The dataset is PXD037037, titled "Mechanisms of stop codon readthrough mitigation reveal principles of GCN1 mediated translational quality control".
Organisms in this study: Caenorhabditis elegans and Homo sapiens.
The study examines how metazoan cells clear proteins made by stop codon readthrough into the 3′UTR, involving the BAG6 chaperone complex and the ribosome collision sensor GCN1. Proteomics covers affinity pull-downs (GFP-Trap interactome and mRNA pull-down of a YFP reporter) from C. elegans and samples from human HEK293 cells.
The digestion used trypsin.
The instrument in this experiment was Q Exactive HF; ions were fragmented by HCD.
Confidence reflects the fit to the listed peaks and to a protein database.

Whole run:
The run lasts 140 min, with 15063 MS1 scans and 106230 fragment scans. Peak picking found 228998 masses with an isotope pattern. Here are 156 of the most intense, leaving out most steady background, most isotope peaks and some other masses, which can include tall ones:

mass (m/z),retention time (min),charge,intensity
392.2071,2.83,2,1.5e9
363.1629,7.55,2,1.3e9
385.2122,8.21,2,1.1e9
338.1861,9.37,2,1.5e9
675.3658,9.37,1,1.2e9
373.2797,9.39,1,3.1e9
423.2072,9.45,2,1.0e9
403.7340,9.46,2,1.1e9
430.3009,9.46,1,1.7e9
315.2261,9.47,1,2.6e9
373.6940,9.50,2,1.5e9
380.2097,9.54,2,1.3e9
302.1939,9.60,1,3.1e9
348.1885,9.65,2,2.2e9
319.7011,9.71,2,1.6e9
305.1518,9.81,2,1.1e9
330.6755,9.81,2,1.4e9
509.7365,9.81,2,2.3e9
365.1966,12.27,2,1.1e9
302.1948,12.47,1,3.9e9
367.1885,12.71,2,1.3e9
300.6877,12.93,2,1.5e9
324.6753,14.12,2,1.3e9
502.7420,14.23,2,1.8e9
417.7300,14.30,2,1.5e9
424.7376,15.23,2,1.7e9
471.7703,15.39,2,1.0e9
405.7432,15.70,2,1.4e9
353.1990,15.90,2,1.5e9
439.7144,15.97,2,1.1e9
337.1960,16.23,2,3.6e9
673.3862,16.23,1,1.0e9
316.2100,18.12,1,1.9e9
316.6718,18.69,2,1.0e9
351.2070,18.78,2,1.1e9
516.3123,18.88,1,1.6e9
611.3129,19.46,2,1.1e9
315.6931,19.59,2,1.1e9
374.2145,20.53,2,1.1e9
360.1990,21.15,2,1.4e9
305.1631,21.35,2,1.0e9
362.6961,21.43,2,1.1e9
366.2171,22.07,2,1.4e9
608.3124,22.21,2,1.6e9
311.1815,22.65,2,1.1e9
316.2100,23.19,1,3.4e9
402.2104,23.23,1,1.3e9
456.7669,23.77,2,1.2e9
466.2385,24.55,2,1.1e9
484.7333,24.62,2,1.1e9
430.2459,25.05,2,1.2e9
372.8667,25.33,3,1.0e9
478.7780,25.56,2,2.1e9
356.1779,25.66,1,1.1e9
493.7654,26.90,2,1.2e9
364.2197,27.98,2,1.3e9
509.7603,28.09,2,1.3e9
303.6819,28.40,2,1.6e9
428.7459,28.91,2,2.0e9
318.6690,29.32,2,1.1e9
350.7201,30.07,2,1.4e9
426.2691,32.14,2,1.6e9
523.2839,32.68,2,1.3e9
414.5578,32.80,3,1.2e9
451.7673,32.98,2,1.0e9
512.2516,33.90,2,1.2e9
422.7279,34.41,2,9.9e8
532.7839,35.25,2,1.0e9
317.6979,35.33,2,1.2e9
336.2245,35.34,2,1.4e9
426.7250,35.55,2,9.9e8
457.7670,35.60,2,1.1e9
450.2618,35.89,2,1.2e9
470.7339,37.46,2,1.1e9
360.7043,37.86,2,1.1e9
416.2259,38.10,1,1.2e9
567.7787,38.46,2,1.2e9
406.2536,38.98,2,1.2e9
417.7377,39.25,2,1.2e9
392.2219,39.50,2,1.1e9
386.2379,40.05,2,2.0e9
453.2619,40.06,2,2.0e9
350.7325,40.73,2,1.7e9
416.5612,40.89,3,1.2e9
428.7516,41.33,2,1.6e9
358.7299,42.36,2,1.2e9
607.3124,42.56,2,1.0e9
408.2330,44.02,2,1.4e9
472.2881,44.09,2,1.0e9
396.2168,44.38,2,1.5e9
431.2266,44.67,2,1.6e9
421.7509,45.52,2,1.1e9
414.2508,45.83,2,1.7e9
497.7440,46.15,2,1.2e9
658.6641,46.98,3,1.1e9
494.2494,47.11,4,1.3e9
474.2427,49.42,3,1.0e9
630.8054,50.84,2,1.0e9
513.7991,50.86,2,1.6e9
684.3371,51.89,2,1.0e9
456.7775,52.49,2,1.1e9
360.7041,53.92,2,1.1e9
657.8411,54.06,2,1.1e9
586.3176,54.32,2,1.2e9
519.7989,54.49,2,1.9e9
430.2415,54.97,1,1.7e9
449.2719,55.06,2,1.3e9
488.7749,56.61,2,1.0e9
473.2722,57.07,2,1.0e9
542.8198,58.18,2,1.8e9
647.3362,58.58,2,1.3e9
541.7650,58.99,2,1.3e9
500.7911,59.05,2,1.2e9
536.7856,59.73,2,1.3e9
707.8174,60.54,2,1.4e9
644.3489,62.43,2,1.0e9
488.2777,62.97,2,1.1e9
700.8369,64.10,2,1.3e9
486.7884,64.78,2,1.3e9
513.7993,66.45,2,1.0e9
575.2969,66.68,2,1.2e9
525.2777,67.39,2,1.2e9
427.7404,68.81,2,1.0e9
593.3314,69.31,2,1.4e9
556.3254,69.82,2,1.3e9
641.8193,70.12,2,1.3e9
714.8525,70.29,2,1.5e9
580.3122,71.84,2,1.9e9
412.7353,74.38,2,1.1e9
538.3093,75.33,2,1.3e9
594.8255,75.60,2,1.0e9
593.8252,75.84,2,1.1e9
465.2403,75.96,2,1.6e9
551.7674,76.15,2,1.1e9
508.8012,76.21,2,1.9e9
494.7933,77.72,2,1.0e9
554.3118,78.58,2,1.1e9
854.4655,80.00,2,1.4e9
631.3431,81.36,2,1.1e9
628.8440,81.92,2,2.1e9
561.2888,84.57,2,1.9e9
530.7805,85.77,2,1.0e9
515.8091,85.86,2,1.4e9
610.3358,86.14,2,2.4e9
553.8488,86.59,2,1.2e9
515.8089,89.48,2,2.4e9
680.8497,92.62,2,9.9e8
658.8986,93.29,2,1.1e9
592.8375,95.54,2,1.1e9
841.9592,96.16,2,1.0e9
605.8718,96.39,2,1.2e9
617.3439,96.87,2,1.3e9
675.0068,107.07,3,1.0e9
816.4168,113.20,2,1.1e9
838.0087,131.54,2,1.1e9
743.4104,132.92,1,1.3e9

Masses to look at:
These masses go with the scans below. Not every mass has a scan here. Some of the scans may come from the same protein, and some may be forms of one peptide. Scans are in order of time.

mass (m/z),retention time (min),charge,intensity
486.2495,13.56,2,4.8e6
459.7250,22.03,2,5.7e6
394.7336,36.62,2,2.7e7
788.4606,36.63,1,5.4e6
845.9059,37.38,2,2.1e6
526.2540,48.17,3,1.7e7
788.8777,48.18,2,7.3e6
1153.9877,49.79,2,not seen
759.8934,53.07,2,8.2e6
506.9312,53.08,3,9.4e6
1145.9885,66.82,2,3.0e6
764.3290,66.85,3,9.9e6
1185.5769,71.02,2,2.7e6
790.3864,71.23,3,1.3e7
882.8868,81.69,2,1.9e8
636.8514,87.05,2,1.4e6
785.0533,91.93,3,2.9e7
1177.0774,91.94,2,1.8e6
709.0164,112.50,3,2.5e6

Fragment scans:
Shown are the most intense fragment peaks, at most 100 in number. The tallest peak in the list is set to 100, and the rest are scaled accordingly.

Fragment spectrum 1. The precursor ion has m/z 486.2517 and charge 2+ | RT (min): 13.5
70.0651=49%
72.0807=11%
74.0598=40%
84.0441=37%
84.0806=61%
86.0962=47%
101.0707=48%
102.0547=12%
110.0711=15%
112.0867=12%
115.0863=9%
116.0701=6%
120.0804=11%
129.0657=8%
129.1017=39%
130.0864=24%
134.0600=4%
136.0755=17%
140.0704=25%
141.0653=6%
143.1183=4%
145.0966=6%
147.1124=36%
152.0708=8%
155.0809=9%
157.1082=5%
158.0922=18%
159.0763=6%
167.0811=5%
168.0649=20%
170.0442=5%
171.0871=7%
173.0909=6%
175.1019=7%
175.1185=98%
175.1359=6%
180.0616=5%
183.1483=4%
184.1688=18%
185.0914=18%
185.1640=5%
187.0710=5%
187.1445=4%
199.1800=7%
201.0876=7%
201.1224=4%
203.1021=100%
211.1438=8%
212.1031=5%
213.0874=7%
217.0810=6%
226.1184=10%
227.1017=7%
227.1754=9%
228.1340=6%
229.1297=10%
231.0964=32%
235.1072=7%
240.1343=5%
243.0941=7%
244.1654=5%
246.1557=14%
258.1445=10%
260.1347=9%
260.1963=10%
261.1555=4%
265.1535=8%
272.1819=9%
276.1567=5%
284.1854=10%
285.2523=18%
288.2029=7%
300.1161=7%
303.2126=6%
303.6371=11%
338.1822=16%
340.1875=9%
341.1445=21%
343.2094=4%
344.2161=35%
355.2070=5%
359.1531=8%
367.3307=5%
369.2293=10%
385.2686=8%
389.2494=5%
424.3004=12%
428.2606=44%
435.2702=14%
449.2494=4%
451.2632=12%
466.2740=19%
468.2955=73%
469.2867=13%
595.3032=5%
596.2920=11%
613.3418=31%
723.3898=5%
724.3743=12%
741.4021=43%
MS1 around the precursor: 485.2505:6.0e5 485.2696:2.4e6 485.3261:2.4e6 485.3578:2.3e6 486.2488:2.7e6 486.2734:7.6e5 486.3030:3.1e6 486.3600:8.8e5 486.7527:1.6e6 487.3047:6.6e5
Call: TEQFYRK, 99%
Explained peaks:
- y1, 147.1124
- y2, 303.2126
- y3, 466.2740
- y4, 613.3418
- y5, 741.4021
- b2, 231.0964
- b3, 359.1531
- y1-H2O, 129.1017
- y1-NH3, 130.0864
- y3-NH3, 449.2494
- y5-NH3, 724.3743
- b2-H2O, 213.0874
- b3-H2O, 341.1445
- a1, 74.0598
- a2, 203.1021
- immonium E-H2O, 84.0441
- immonium K-NH3, 84.0806
- immonium Q, 101.0707
- immonium E, 102.0547
- immonium R-NH3, 112.0867
- immonium F, 120.0804
- immonium Y, 136.0755

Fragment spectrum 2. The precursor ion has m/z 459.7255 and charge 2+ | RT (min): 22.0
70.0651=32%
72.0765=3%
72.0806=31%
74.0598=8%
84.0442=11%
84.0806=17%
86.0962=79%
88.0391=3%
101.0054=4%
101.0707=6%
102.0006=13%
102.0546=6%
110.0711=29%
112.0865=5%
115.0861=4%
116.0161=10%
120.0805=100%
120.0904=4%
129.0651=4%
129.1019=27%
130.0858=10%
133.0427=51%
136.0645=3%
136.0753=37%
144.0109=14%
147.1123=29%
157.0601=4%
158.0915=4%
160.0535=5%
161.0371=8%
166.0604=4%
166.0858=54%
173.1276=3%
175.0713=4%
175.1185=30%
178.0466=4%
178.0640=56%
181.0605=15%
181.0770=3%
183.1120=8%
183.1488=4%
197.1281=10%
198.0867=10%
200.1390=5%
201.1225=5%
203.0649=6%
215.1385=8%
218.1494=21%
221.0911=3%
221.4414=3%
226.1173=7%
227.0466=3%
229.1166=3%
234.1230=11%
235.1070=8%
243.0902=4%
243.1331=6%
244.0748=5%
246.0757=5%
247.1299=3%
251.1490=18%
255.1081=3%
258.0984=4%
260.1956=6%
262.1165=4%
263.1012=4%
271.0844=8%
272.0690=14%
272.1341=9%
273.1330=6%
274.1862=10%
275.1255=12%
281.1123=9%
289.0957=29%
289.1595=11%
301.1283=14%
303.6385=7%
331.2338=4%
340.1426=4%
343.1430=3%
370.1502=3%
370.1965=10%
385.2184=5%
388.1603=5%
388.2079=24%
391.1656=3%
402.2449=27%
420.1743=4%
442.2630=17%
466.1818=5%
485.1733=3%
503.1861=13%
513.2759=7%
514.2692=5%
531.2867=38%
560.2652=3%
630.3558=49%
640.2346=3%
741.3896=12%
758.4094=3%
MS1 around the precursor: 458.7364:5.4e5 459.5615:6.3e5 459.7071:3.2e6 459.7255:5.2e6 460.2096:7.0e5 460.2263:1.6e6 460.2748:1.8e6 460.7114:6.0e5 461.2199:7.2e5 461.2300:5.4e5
Call: C[+57.0215]QVELNR, 99%
Explained peaks:
- y1, 175.1185
- y2, 289.1595
- y3, 402.2449
- y4, 531.2867
- y5, 630.3558
- y6, 758.4094
- b2, 289.0957
- b3, 388.1603
- y1-NH3, 158.0915
- y2-NH3, 272.1341
- y3-NH3, 385.2184
- y4-H2O, 513.2759
- y6-NH3, 741.3896
- b2-H2O, 271.0844
- b2-NH3, 272.0690
- b3-H2O, 370.1502
- a1, 133.0427
- immonium V, 72.0806
- immonium E-H2O, 84.0442
- immonium L/I, 86.0962
- immonium Q, 101.0707
- immonium E, 102.0546
- immonium R-NH3, 112.0865

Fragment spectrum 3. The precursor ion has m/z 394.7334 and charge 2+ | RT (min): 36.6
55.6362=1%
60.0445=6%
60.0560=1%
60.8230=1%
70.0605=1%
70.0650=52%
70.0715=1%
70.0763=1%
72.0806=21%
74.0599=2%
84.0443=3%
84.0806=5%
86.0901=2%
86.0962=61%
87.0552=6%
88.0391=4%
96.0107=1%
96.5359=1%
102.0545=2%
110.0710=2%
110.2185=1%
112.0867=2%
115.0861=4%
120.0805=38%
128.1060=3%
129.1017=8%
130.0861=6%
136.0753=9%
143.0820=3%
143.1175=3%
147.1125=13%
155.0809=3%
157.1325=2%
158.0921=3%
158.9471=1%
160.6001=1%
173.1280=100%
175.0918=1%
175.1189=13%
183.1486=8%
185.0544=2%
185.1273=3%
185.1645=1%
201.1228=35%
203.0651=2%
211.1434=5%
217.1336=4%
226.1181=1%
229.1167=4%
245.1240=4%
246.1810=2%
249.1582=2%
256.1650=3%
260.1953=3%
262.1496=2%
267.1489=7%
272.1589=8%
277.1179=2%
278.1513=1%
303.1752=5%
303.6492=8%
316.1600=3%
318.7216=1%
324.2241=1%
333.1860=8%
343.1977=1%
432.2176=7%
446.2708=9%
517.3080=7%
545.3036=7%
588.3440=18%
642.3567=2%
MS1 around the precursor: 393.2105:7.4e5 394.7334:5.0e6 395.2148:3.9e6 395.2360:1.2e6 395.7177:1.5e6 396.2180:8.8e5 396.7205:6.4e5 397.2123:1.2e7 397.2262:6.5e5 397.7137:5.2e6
Call: SLAALASR, 99%
Explained peaks:
- y1, 175.1189
- y2, 262.1496
- y3, 333.1860
- y4, 446.2708
- y5, 517.3080
- y6, 588.3440
- b2, 201.1228
- b3, 272.1589
- b4, 343.1977
- y1-NH3, 158.0921
- y2-NH3, 245.1240
- y3-NH3, 316.1600
- a1, 60.0445
- a2, 173.1280
- int(AA-CO), 115.0861
- int(AA), 143.0820
- int(LA-CO), 157.1325
- int(LA), 185.1273
- int(LAA), 256.1650
- immonium L/I, 86.0962
- immonium R-NH3, 112.0867

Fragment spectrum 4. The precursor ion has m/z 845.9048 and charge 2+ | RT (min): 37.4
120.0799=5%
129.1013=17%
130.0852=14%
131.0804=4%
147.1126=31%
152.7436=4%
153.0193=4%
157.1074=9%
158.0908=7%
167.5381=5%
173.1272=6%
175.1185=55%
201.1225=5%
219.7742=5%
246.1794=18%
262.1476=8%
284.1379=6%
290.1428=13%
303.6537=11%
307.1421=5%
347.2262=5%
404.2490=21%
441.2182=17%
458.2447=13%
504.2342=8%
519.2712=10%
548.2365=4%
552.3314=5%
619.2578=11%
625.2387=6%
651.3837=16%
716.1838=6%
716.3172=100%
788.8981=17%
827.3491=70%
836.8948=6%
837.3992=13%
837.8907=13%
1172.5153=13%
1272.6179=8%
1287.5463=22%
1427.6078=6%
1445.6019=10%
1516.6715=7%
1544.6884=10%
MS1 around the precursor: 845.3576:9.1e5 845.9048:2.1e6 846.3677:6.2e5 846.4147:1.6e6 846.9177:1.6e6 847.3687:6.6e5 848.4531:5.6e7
Call: none found

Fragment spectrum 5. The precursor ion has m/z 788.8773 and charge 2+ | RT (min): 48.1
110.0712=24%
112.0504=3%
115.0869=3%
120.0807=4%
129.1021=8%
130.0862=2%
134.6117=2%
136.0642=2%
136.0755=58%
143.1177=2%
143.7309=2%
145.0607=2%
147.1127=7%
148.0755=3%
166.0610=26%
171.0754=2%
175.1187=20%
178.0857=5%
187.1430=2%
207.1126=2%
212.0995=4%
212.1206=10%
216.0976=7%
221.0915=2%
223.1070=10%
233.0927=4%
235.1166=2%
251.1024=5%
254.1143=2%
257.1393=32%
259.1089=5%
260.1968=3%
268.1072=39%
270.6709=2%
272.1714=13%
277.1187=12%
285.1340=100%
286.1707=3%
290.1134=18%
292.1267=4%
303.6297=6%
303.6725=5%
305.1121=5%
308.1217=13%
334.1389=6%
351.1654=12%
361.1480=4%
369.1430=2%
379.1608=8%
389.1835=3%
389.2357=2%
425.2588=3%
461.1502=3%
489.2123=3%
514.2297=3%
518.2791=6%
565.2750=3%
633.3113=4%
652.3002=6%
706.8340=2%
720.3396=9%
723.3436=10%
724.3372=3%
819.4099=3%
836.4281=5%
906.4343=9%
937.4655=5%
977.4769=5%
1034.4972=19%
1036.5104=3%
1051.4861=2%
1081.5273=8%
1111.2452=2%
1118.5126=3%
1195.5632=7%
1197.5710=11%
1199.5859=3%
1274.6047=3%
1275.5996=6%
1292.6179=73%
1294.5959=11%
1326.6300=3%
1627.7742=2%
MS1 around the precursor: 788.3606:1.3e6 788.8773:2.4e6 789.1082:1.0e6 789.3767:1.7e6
Call: FHPNGSTLASAGFDR, 99%
Explained peaks:
- y1, 175.1187
- y5, 565.2750
- y6, 652.3002
- y7, 723.3436
- y8, 836.4281
- y9, 937.4655
- y11, 1081.5273
- y12, 1195.5632
- y13, 1292.6179
- b2, 285.1340
- y8-NH3, 819.4099
- y13-H2O, 1274.6047
- y13-NH3, 1275.5996
- y14-NH3^2, 706.8340
- a2, 257.1393
- int(GS), 145.0607
- int(SAG), 216.0976
- int(HP), 235.1166
- immonium H, 110.0712
- immonium F, 120.0807
Likely co-fragmented peptide: YSGAYGASVSDEELK (2+, m/z 788.36): y1 147.1127, b2 251.1024, y2 260.1968, b3 308.1217, b4 379.1608, y3 389.2357, y4 518.2791, y5 633.3113, y6 720.3396, y8 906.4343, y9 977.4769, y10 1034.4972

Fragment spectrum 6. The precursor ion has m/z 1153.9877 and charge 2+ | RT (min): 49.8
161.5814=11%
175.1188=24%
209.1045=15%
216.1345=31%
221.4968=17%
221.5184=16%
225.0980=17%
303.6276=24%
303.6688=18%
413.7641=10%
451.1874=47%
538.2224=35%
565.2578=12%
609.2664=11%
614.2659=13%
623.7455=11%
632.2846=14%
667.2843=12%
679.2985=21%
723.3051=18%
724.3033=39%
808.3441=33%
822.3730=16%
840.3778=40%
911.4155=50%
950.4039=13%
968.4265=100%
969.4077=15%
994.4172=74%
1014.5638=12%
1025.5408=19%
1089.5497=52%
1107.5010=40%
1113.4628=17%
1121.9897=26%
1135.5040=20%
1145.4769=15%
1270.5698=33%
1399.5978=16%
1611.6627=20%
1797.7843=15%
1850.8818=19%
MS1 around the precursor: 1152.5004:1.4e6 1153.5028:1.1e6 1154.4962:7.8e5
Call: SKTEADM[+15.9949]EEYIWENSSSER, 99%
Explained peaks:
- y1, 175.1188
- y5, 565.2578
- y6, 679.2985
- y7, 808.3441
- y8, 994.4172
- y9, 1107.5010
- y10, 1270.5698
- y11, 1399.5978
- b2, 216.1345
- b6, 632.2846
- b6-H2O, 614.2659
- b13-NH3, 1611.6627
- p-CH4SO^2, 1121.9897
- p-NH3^2, 1145.4769

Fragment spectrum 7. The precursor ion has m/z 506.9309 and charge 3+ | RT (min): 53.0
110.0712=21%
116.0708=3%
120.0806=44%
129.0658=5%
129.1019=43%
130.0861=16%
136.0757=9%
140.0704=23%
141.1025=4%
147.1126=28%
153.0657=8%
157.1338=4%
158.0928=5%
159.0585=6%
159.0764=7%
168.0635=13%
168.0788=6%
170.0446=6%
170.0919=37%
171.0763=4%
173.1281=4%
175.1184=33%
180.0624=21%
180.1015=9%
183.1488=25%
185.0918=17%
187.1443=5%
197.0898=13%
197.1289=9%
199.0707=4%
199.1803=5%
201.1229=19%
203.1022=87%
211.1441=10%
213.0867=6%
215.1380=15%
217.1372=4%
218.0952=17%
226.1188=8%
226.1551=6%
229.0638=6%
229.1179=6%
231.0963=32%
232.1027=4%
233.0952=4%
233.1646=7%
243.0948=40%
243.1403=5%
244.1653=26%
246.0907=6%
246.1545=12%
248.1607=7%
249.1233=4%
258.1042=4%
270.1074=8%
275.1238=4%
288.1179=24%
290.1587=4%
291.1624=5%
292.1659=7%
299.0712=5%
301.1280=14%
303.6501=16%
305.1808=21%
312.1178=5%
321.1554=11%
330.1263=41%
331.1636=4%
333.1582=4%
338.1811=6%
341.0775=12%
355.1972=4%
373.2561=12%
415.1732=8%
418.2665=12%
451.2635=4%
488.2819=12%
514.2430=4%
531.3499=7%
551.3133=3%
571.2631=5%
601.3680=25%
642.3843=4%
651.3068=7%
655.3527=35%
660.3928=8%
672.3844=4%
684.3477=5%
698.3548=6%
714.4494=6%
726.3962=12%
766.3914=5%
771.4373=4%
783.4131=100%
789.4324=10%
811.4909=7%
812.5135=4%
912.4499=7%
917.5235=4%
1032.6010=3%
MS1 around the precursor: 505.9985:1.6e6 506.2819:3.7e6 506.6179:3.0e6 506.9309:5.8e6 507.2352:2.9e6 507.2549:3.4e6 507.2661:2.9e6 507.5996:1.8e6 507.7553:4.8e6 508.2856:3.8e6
Call: NMEINKEELLGTK, 90%
Explained peaks:
- y1, 147.1126
- y2, 248.1607
- y3, 305.1808
- y4, 418.2665
- y5, 531.3499
- y6, 660.3928
- y7, 789.4324
- y8, 917.5235
- b2, 246.0907
- y1-H2O, 129.1019
- y1-NH3, 130.0861
- y2-NH3^2, 116.0708
- y4-NH3^2, 201.1229
- y6-H2O, 642.3843
- b2-NH3, 229.0638
- a2, 218.0952
Likely co-fragmented peptide: TEGAFGLYR (2+, m/z 507.26): y1 175.1184, b2 231.0963, b3 288.1179, y2 338.1811, y3 451.2635, y5 655.3527, y6 726.3962, y7 783.4131

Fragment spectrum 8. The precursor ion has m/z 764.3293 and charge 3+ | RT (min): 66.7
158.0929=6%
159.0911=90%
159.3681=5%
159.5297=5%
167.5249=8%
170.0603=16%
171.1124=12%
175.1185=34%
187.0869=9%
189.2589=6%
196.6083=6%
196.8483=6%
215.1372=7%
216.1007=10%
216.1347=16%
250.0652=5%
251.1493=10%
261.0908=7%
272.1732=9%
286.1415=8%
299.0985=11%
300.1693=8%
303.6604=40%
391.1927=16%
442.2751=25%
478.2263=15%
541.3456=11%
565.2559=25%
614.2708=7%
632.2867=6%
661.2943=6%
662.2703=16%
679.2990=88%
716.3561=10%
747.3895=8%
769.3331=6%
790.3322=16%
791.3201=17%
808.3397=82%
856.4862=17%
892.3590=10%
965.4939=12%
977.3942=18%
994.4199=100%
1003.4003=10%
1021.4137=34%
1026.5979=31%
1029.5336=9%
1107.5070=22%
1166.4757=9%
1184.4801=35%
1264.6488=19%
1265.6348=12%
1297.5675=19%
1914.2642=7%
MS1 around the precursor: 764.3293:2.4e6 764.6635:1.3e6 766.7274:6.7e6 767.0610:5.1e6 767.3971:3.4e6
Compared with scan 6, this peptide measures about 15.99 Da lighter. Recurring here: scan 6's b2, b6, y1, y5, y6, y7, y8 and y9.
Call: SKTEADMEEYIWENSSSER, 99%
Explained peaks:
- y1, 175.1185
- y3, 391.1927
- y4, 478.2263
- y5, 565.2559
- y6, 679.2990
- y7, 808.3397
- y8, 994.4199
- y9, 1107.5070
- b2, 216.1347
- b6, 632.2867
- b8, 892.3590
- b9, 1021.4137
- b10, 1184.4801
- b11, 1297.5675
- y1-NH3, 158.0929
- y6-H2O, 661.2943
- y6-NH3, 662.2703
- y7-H2O, 790.3322
- y7-NH3, 791.3201
- y8-NH3, 977.3942
- b6-H2O, 614.2708
- b9-H2O, 1003.4003
- b10-H2O, 1166.4757
- int(ME), 261.0908
- int(IW-CO), 272.1732
- int(IW), 300.1693
- immonium W, 159.0911

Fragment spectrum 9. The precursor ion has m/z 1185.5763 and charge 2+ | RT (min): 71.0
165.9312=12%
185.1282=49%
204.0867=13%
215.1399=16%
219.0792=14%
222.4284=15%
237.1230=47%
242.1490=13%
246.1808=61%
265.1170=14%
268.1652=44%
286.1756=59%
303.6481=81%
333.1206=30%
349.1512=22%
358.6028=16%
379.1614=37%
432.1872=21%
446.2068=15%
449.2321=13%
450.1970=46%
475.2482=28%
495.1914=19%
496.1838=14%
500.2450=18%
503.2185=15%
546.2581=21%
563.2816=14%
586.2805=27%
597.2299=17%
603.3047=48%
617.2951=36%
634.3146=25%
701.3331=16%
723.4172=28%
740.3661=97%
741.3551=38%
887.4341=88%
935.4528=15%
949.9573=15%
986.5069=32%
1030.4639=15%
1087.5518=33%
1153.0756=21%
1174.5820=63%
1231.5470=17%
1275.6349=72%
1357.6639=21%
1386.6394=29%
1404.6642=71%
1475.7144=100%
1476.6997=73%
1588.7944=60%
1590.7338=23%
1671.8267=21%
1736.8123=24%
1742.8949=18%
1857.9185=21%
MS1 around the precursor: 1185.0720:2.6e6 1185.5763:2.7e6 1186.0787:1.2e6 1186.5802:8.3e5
Call: AITYNAM[+15.9949]LAETSTVFHQNDVK isolated at M+1, 99%
Explained peaks:
- y2, 246.1808
- y4, 475.2482
- y5, 603.3047
- y6, 740.3661
- y7, 887.4341
- y8, 986.5069
- y9, 1087.5518
- y10, 1174.5820
- y11, 1275.6349
- y12, 1404.6642
- y13, 1475.7144
- y14, 1588.7944
- b2, 185.1282
- b3, 286.1756
- b5, 563.2816
- b6, 634.3146
- y5-NH3, 586.2805
- y15-CH4SO, 1671.8267
- b3-H2O, 268.1652
- b5-NH3, 546.2581
- b6-NH3, 617.2951
- p-CH4SO^2, 1153.0756
- int(IT), 215.1399
- int(AM[+15.9949]), 219.0792
- int(TY-CO), 237.1230
- int(TY), 265.1170
- int(NAM[+15.9949]), 333.1206
- int(YNA), 349.1512
- int(TYN), 379.1614
- int(NAM[+15.9949]L), 446.2068
- int(TYNA), 450.1970
- int(HQND), 495.1914
- int(YNAM[+15.9949]), 496.1838

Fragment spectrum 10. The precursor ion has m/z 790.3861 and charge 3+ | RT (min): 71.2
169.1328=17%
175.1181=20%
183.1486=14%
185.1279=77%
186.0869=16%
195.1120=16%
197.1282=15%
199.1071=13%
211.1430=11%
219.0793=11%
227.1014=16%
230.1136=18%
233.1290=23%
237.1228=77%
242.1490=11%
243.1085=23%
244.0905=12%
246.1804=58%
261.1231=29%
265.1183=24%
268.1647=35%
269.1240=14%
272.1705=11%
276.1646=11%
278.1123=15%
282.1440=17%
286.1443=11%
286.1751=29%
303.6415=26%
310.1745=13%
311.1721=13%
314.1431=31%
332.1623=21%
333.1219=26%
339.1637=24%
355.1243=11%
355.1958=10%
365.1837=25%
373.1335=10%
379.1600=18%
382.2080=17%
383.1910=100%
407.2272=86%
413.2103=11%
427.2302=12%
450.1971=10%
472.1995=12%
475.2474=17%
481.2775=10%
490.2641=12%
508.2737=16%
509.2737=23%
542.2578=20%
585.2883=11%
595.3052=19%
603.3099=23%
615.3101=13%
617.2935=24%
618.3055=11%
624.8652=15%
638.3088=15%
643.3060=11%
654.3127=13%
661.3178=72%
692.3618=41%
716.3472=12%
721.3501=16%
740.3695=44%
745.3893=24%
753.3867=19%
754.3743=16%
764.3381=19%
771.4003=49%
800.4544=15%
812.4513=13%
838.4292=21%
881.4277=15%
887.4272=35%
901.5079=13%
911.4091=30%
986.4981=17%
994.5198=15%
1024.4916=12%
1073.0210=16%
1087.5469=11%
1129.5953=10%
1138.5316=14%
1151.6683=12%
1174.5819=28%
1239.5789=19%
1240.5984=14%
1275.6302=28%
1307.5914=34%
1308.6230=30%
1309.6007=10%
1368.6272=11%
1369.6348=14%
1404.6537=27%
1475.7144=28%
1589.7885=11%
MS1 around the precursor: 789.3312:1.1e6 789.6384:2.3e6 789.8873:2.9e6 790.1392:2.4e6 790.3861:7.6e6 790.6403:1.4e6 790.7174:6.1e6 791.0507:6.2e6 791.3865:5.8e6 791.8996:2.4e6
Call: AITYNAM[+15.9949]LAETSTVFHQNDVK, 99%
Explained peaks:
- y2, 246.1804
- y4, 475.2474
- y5, 603.3099
- y6, 740.3695
- y7, 887.4272
- y8, 986.4981
- y9, 1087.5469
- y10, 1174.5819
- y11, 1275.6302
- y11^2, 638.3088
- y12, 1404.6537
- y13, 1475.7144
- b2, 185.1279
- b3, 286.1751
- y5-H2O, 585.2883
- b3-H2O, 268.1647
- b6-NH3, 617.2935
- b7-NH3, 764.3381
- int(AM[+15.9949]L), 332.1623
- int(NAM[+15.9949]), 333.1219
- int(TYN), 379.1600
- int(TYNA), 450.1971
Likely co-fragmented peptide: GGQAIVEDQIPPSNLETVPVENNHGFHEK (4+, m/z 789.64): b3 243.1085, b4 314.1431, y3 413.2103, b5 427.2302

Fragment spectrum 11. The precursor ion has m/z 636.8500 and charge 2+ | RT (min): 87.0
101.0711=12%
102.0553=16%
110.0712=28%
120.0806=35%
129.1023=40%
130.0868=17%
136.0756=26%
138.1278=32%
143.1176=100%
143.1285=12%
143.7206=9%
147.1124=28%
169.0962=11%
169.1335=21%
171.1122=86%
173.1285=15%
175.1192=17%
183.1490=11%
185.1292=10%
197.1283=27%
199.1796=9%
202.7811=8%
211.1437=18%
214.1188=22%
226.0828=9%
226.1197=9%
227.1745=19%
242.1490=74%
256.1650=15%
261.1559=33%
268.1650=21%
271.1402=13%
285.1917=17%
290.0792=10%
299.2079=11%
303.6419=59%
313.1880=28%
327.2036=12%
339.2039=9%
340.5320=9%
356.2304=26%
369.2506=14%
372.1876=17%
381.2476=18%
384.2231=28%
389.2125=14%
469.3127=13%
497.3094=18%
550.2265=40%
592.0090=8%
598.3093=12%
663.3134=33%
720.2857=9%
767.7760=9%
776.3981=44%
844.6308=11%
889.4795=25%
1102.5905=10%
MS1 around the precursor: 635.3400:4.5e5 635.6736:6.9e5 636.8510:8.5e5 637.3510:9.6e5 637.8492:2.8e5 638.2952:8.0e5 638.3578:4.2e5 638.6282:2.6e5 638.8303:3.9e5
Call: GLAAALLLC[+57.0215]Q[+0.9840]NK, 85%; else GLAAALLLC[+57.0215]QN[+0.9840]K, 10%
These differ only in where the modification sits.
Explained peaks (first sequence):
- y1, 147.1124
- y2, 261.1559
- y4, 550.2265
- y5, 663.3134
- y6, 776.3981
- y7, 889.4795
- y10, 1102.5905
- b2, 171.1122
- b3, 242.1490
- b4, 313.1880
- b5, 384.2231
- b6, 497.3094
- y1-H2O, 129.1023
- y1-NH3, 130.0868
- y3-H2O, 372.1876
- a2, 143.1176
- a4, 285.1917
- a5, 356.2304
- a6, 469.3127
- int(LA), 185.1292
- int(LL-CO), 199.1796
- int(AAA), 214.1188
- int(LL), 227.1745
- int(LAA), 256.1650
- int(C[+57.0215]Q[+0.9840]), 290.0792
- int(LAAA), 327.2036
- int(AALL), 369.2506

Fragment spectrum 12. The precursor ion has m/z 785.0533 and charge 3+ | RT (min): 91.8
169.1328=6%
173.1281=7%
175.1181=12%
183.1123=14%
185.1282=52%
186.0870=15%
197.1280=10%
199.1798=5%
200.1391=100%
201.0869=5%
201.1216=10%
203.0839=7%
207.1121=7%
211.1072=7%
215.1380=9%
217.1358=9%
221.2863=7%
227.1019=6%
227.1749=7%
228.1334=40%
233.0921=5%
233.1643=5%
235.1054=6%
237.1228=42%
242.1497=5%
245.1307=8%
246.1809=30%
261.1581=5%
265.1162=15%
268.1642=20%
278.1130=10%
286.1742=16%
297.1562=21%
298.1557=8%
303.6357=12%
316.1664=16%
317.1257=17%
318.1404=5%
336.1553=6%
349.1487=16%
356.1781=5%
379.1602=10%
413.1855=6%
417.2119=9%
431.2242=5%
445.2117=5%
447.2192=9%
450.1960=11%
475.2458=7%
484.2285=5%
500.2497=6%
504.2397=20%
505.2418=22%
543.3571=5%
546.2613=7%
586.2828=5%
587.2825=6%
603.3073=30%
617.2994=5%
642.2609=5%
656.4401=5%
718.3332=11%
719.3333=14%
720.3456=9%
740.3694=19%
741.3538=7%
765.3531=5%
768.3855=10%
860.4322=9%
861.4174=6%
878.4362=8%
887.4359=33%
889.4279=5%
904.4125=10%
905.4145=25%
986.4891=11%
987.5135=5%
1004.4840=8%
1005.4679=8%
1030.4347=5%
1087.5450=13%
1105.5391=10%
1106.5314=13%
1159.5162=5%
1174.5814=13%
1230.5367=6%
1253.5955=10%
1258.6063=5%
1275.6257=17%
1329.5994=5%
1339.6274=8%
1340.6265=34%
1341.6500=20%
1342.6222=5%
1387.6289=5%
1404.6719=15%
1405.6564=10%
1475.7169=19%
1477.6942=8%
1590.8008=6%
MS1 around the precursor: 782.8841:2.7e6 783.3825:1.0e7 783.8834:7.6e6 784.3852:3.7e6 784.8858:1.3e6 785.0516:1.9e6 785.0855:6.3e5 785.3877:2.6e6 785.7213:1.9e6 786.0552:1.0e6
Compared with scan 10, this peptide measures about 16.00 Da lighter. Recurring here: scan 10's y6, y7, y8, y9, y10, y11, y12 and y13.
Call: AITYNAMLAETSTVFHQNDVK, 99%
Explained peaks:
- y2, 246.1809
- y4, 475.2458
- y5, 603.3073
- y6, 740.3694
- y7, 887.4359
- y8, 986.4891
- y9, 1087.5450
- y10, 1174.5814
- y11, 1275.6257
- y12, 1404.6719
- y13, 1475.7169
- y15^2, 860.4322
- b2, 185.1282
- b3, 286.1742
- b7, 765.3531
- b8, 878.4362
- y5-NH3, 586.2828
- y11-NH3, 1258.6063
- y12-NH3, 1387.6289
- b3-H2O, 268.1642
- b4-H2O, 431.2242
- b5-NH3, 546.2613
- b6-NH3, 617.2994
- b8-NH3, 861.4174
- int(AML), 316.1664
- int(NAM), 317.1257
- int(YNA), 349.1487
- int(TYN), 379.1602
- int(MLAE), 445.2117
- int(TYNA), 450.1960

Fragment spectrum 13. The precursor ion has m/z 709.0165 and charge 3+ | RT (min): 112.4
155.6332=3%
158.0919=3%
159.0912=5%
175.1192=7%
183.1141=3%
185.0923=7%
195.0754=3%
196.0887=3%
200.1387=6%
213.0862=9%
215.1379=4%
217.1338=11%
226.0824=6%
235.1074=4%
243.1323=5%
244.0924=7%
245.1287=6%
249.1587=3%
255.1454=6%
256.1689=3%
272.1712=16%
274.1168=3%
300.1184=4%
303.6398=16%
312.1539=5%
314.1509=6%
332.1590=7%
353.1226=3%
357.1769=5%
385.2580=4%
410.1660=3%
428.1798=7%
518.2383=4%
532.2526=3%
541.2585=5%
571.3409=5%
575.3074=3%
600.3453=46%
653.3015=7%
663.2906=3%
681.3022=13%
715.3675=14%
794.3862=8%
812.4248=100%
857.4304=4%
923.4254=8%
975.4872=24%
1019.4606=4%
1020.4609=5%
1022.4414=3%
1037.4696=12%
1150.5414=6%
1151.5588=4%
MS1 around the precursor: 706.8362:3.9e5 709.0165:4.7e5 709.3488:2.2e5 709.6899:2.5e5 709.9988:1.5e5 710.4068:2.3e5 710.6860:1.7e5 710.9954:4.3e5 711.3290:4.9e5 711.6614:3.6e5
Call: PFSWYLENIYPDSQIPR, 99%
Explained peaks:
- y1, 175.1192
- y2, 272.1712
- y3, 385.2580
- y5, 600.3453
- y6, 715.3675
- y7, 812.4248
- y8, 975.4872
- b2, 245.1287
- b3, 332.1590
- b4, 518.2383
- b5, 681.3022
- b6, 794.3862
- b7, 923.4254
- b8, 1037.4696
- y1-NH3, 158.0919
- y2-NH3, 255.1454
- b3-H2O, 314.1509
- b5-H2O, 663.2906
- b8-H2O, 1019.4606
- a2, 217.1338
- int(PD-CO), 185.0923
- int(PD), 213.0862
- int(LE-CO), 215.1379
- int(EN-H2O), 226.0824
- int(FS), 235.1074
- int(LE), 243.1323
- int(EN), 244.0924
- int(SW), 274.1168
- int(PDS), 300.1184
- int(LEN), 357.1769
- int(PDSQ), 428.1798
- int(PDSQI), 541.2585
- immonium W, 159.0912
- b8-H2O M+1, 1020.4609

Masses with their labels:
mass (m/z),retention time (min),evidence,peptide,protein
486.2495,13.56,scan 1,TEQFYRK,RSL1D1
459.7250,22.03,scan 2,C[+57.0215]QVELNR,MRPL20
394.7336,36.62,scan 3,SLAALASR,MRPL20
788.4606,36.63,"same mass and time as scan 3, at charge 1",SLAALASR,MRPL20
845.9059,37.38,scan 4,not assigned,-
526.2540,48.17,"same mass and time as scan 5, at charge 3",FHPNGSTLASAGFDR,SNRNP40
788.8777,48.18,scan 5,FHPNGSTLASAGFDR,SNRNP40
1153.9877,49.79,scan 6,SKTEADM[+15.9949]EEYIWENSSSER,MRPS35
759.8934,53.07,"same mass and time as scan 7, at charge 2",NMEINKEELLGTK,MRPS35
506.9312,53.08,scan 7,NMEINKEELLGTK,MRPS35
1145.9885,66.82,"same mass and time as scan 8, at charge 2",SKTEADMEEYIWENSSSER,MRPS35
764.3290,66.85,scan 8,SKTEADMEEYIWENSSSER,MRPS35
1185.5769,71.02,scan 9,AITYNAM[+15.9949]LAETSTVFHQNDVK isolated at M+1,TMEM70
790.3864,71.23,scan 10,AITYNAM[+15.9949]LAETSTVFHQNDVK,TMEM70
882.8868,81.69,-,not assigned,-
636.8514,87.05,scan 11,GLAAALLLC[+57.0215]Q[+0.9840]NK (site uncertain),SART1
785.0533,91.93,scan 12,AITYNAMLAETSTVFHQNDVK,TMEM70
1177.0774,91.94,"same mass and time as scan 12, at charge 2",AITYNAMLAETSTVFHQNDVK,TMEM70
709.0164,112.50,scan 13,PFSWYLENIYPDSQIPR,GALNT1 (or a close relative)

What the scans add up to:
- Scans 2 and 3: 2 peptides of Large ribosomal subunit protein bL20m (MRPL20, Q9BYC9, Homo sapiens). These scans cover residues 93-99 and 115-122 of its 149 residues.
- Scans 6, 7 and 8: 2 peptides of Small ribosomal subunit protein mS35 (MRPS35, P82673, Homo sapiens). These scans cover residues 242-260 and 275-287 of its 323 residues.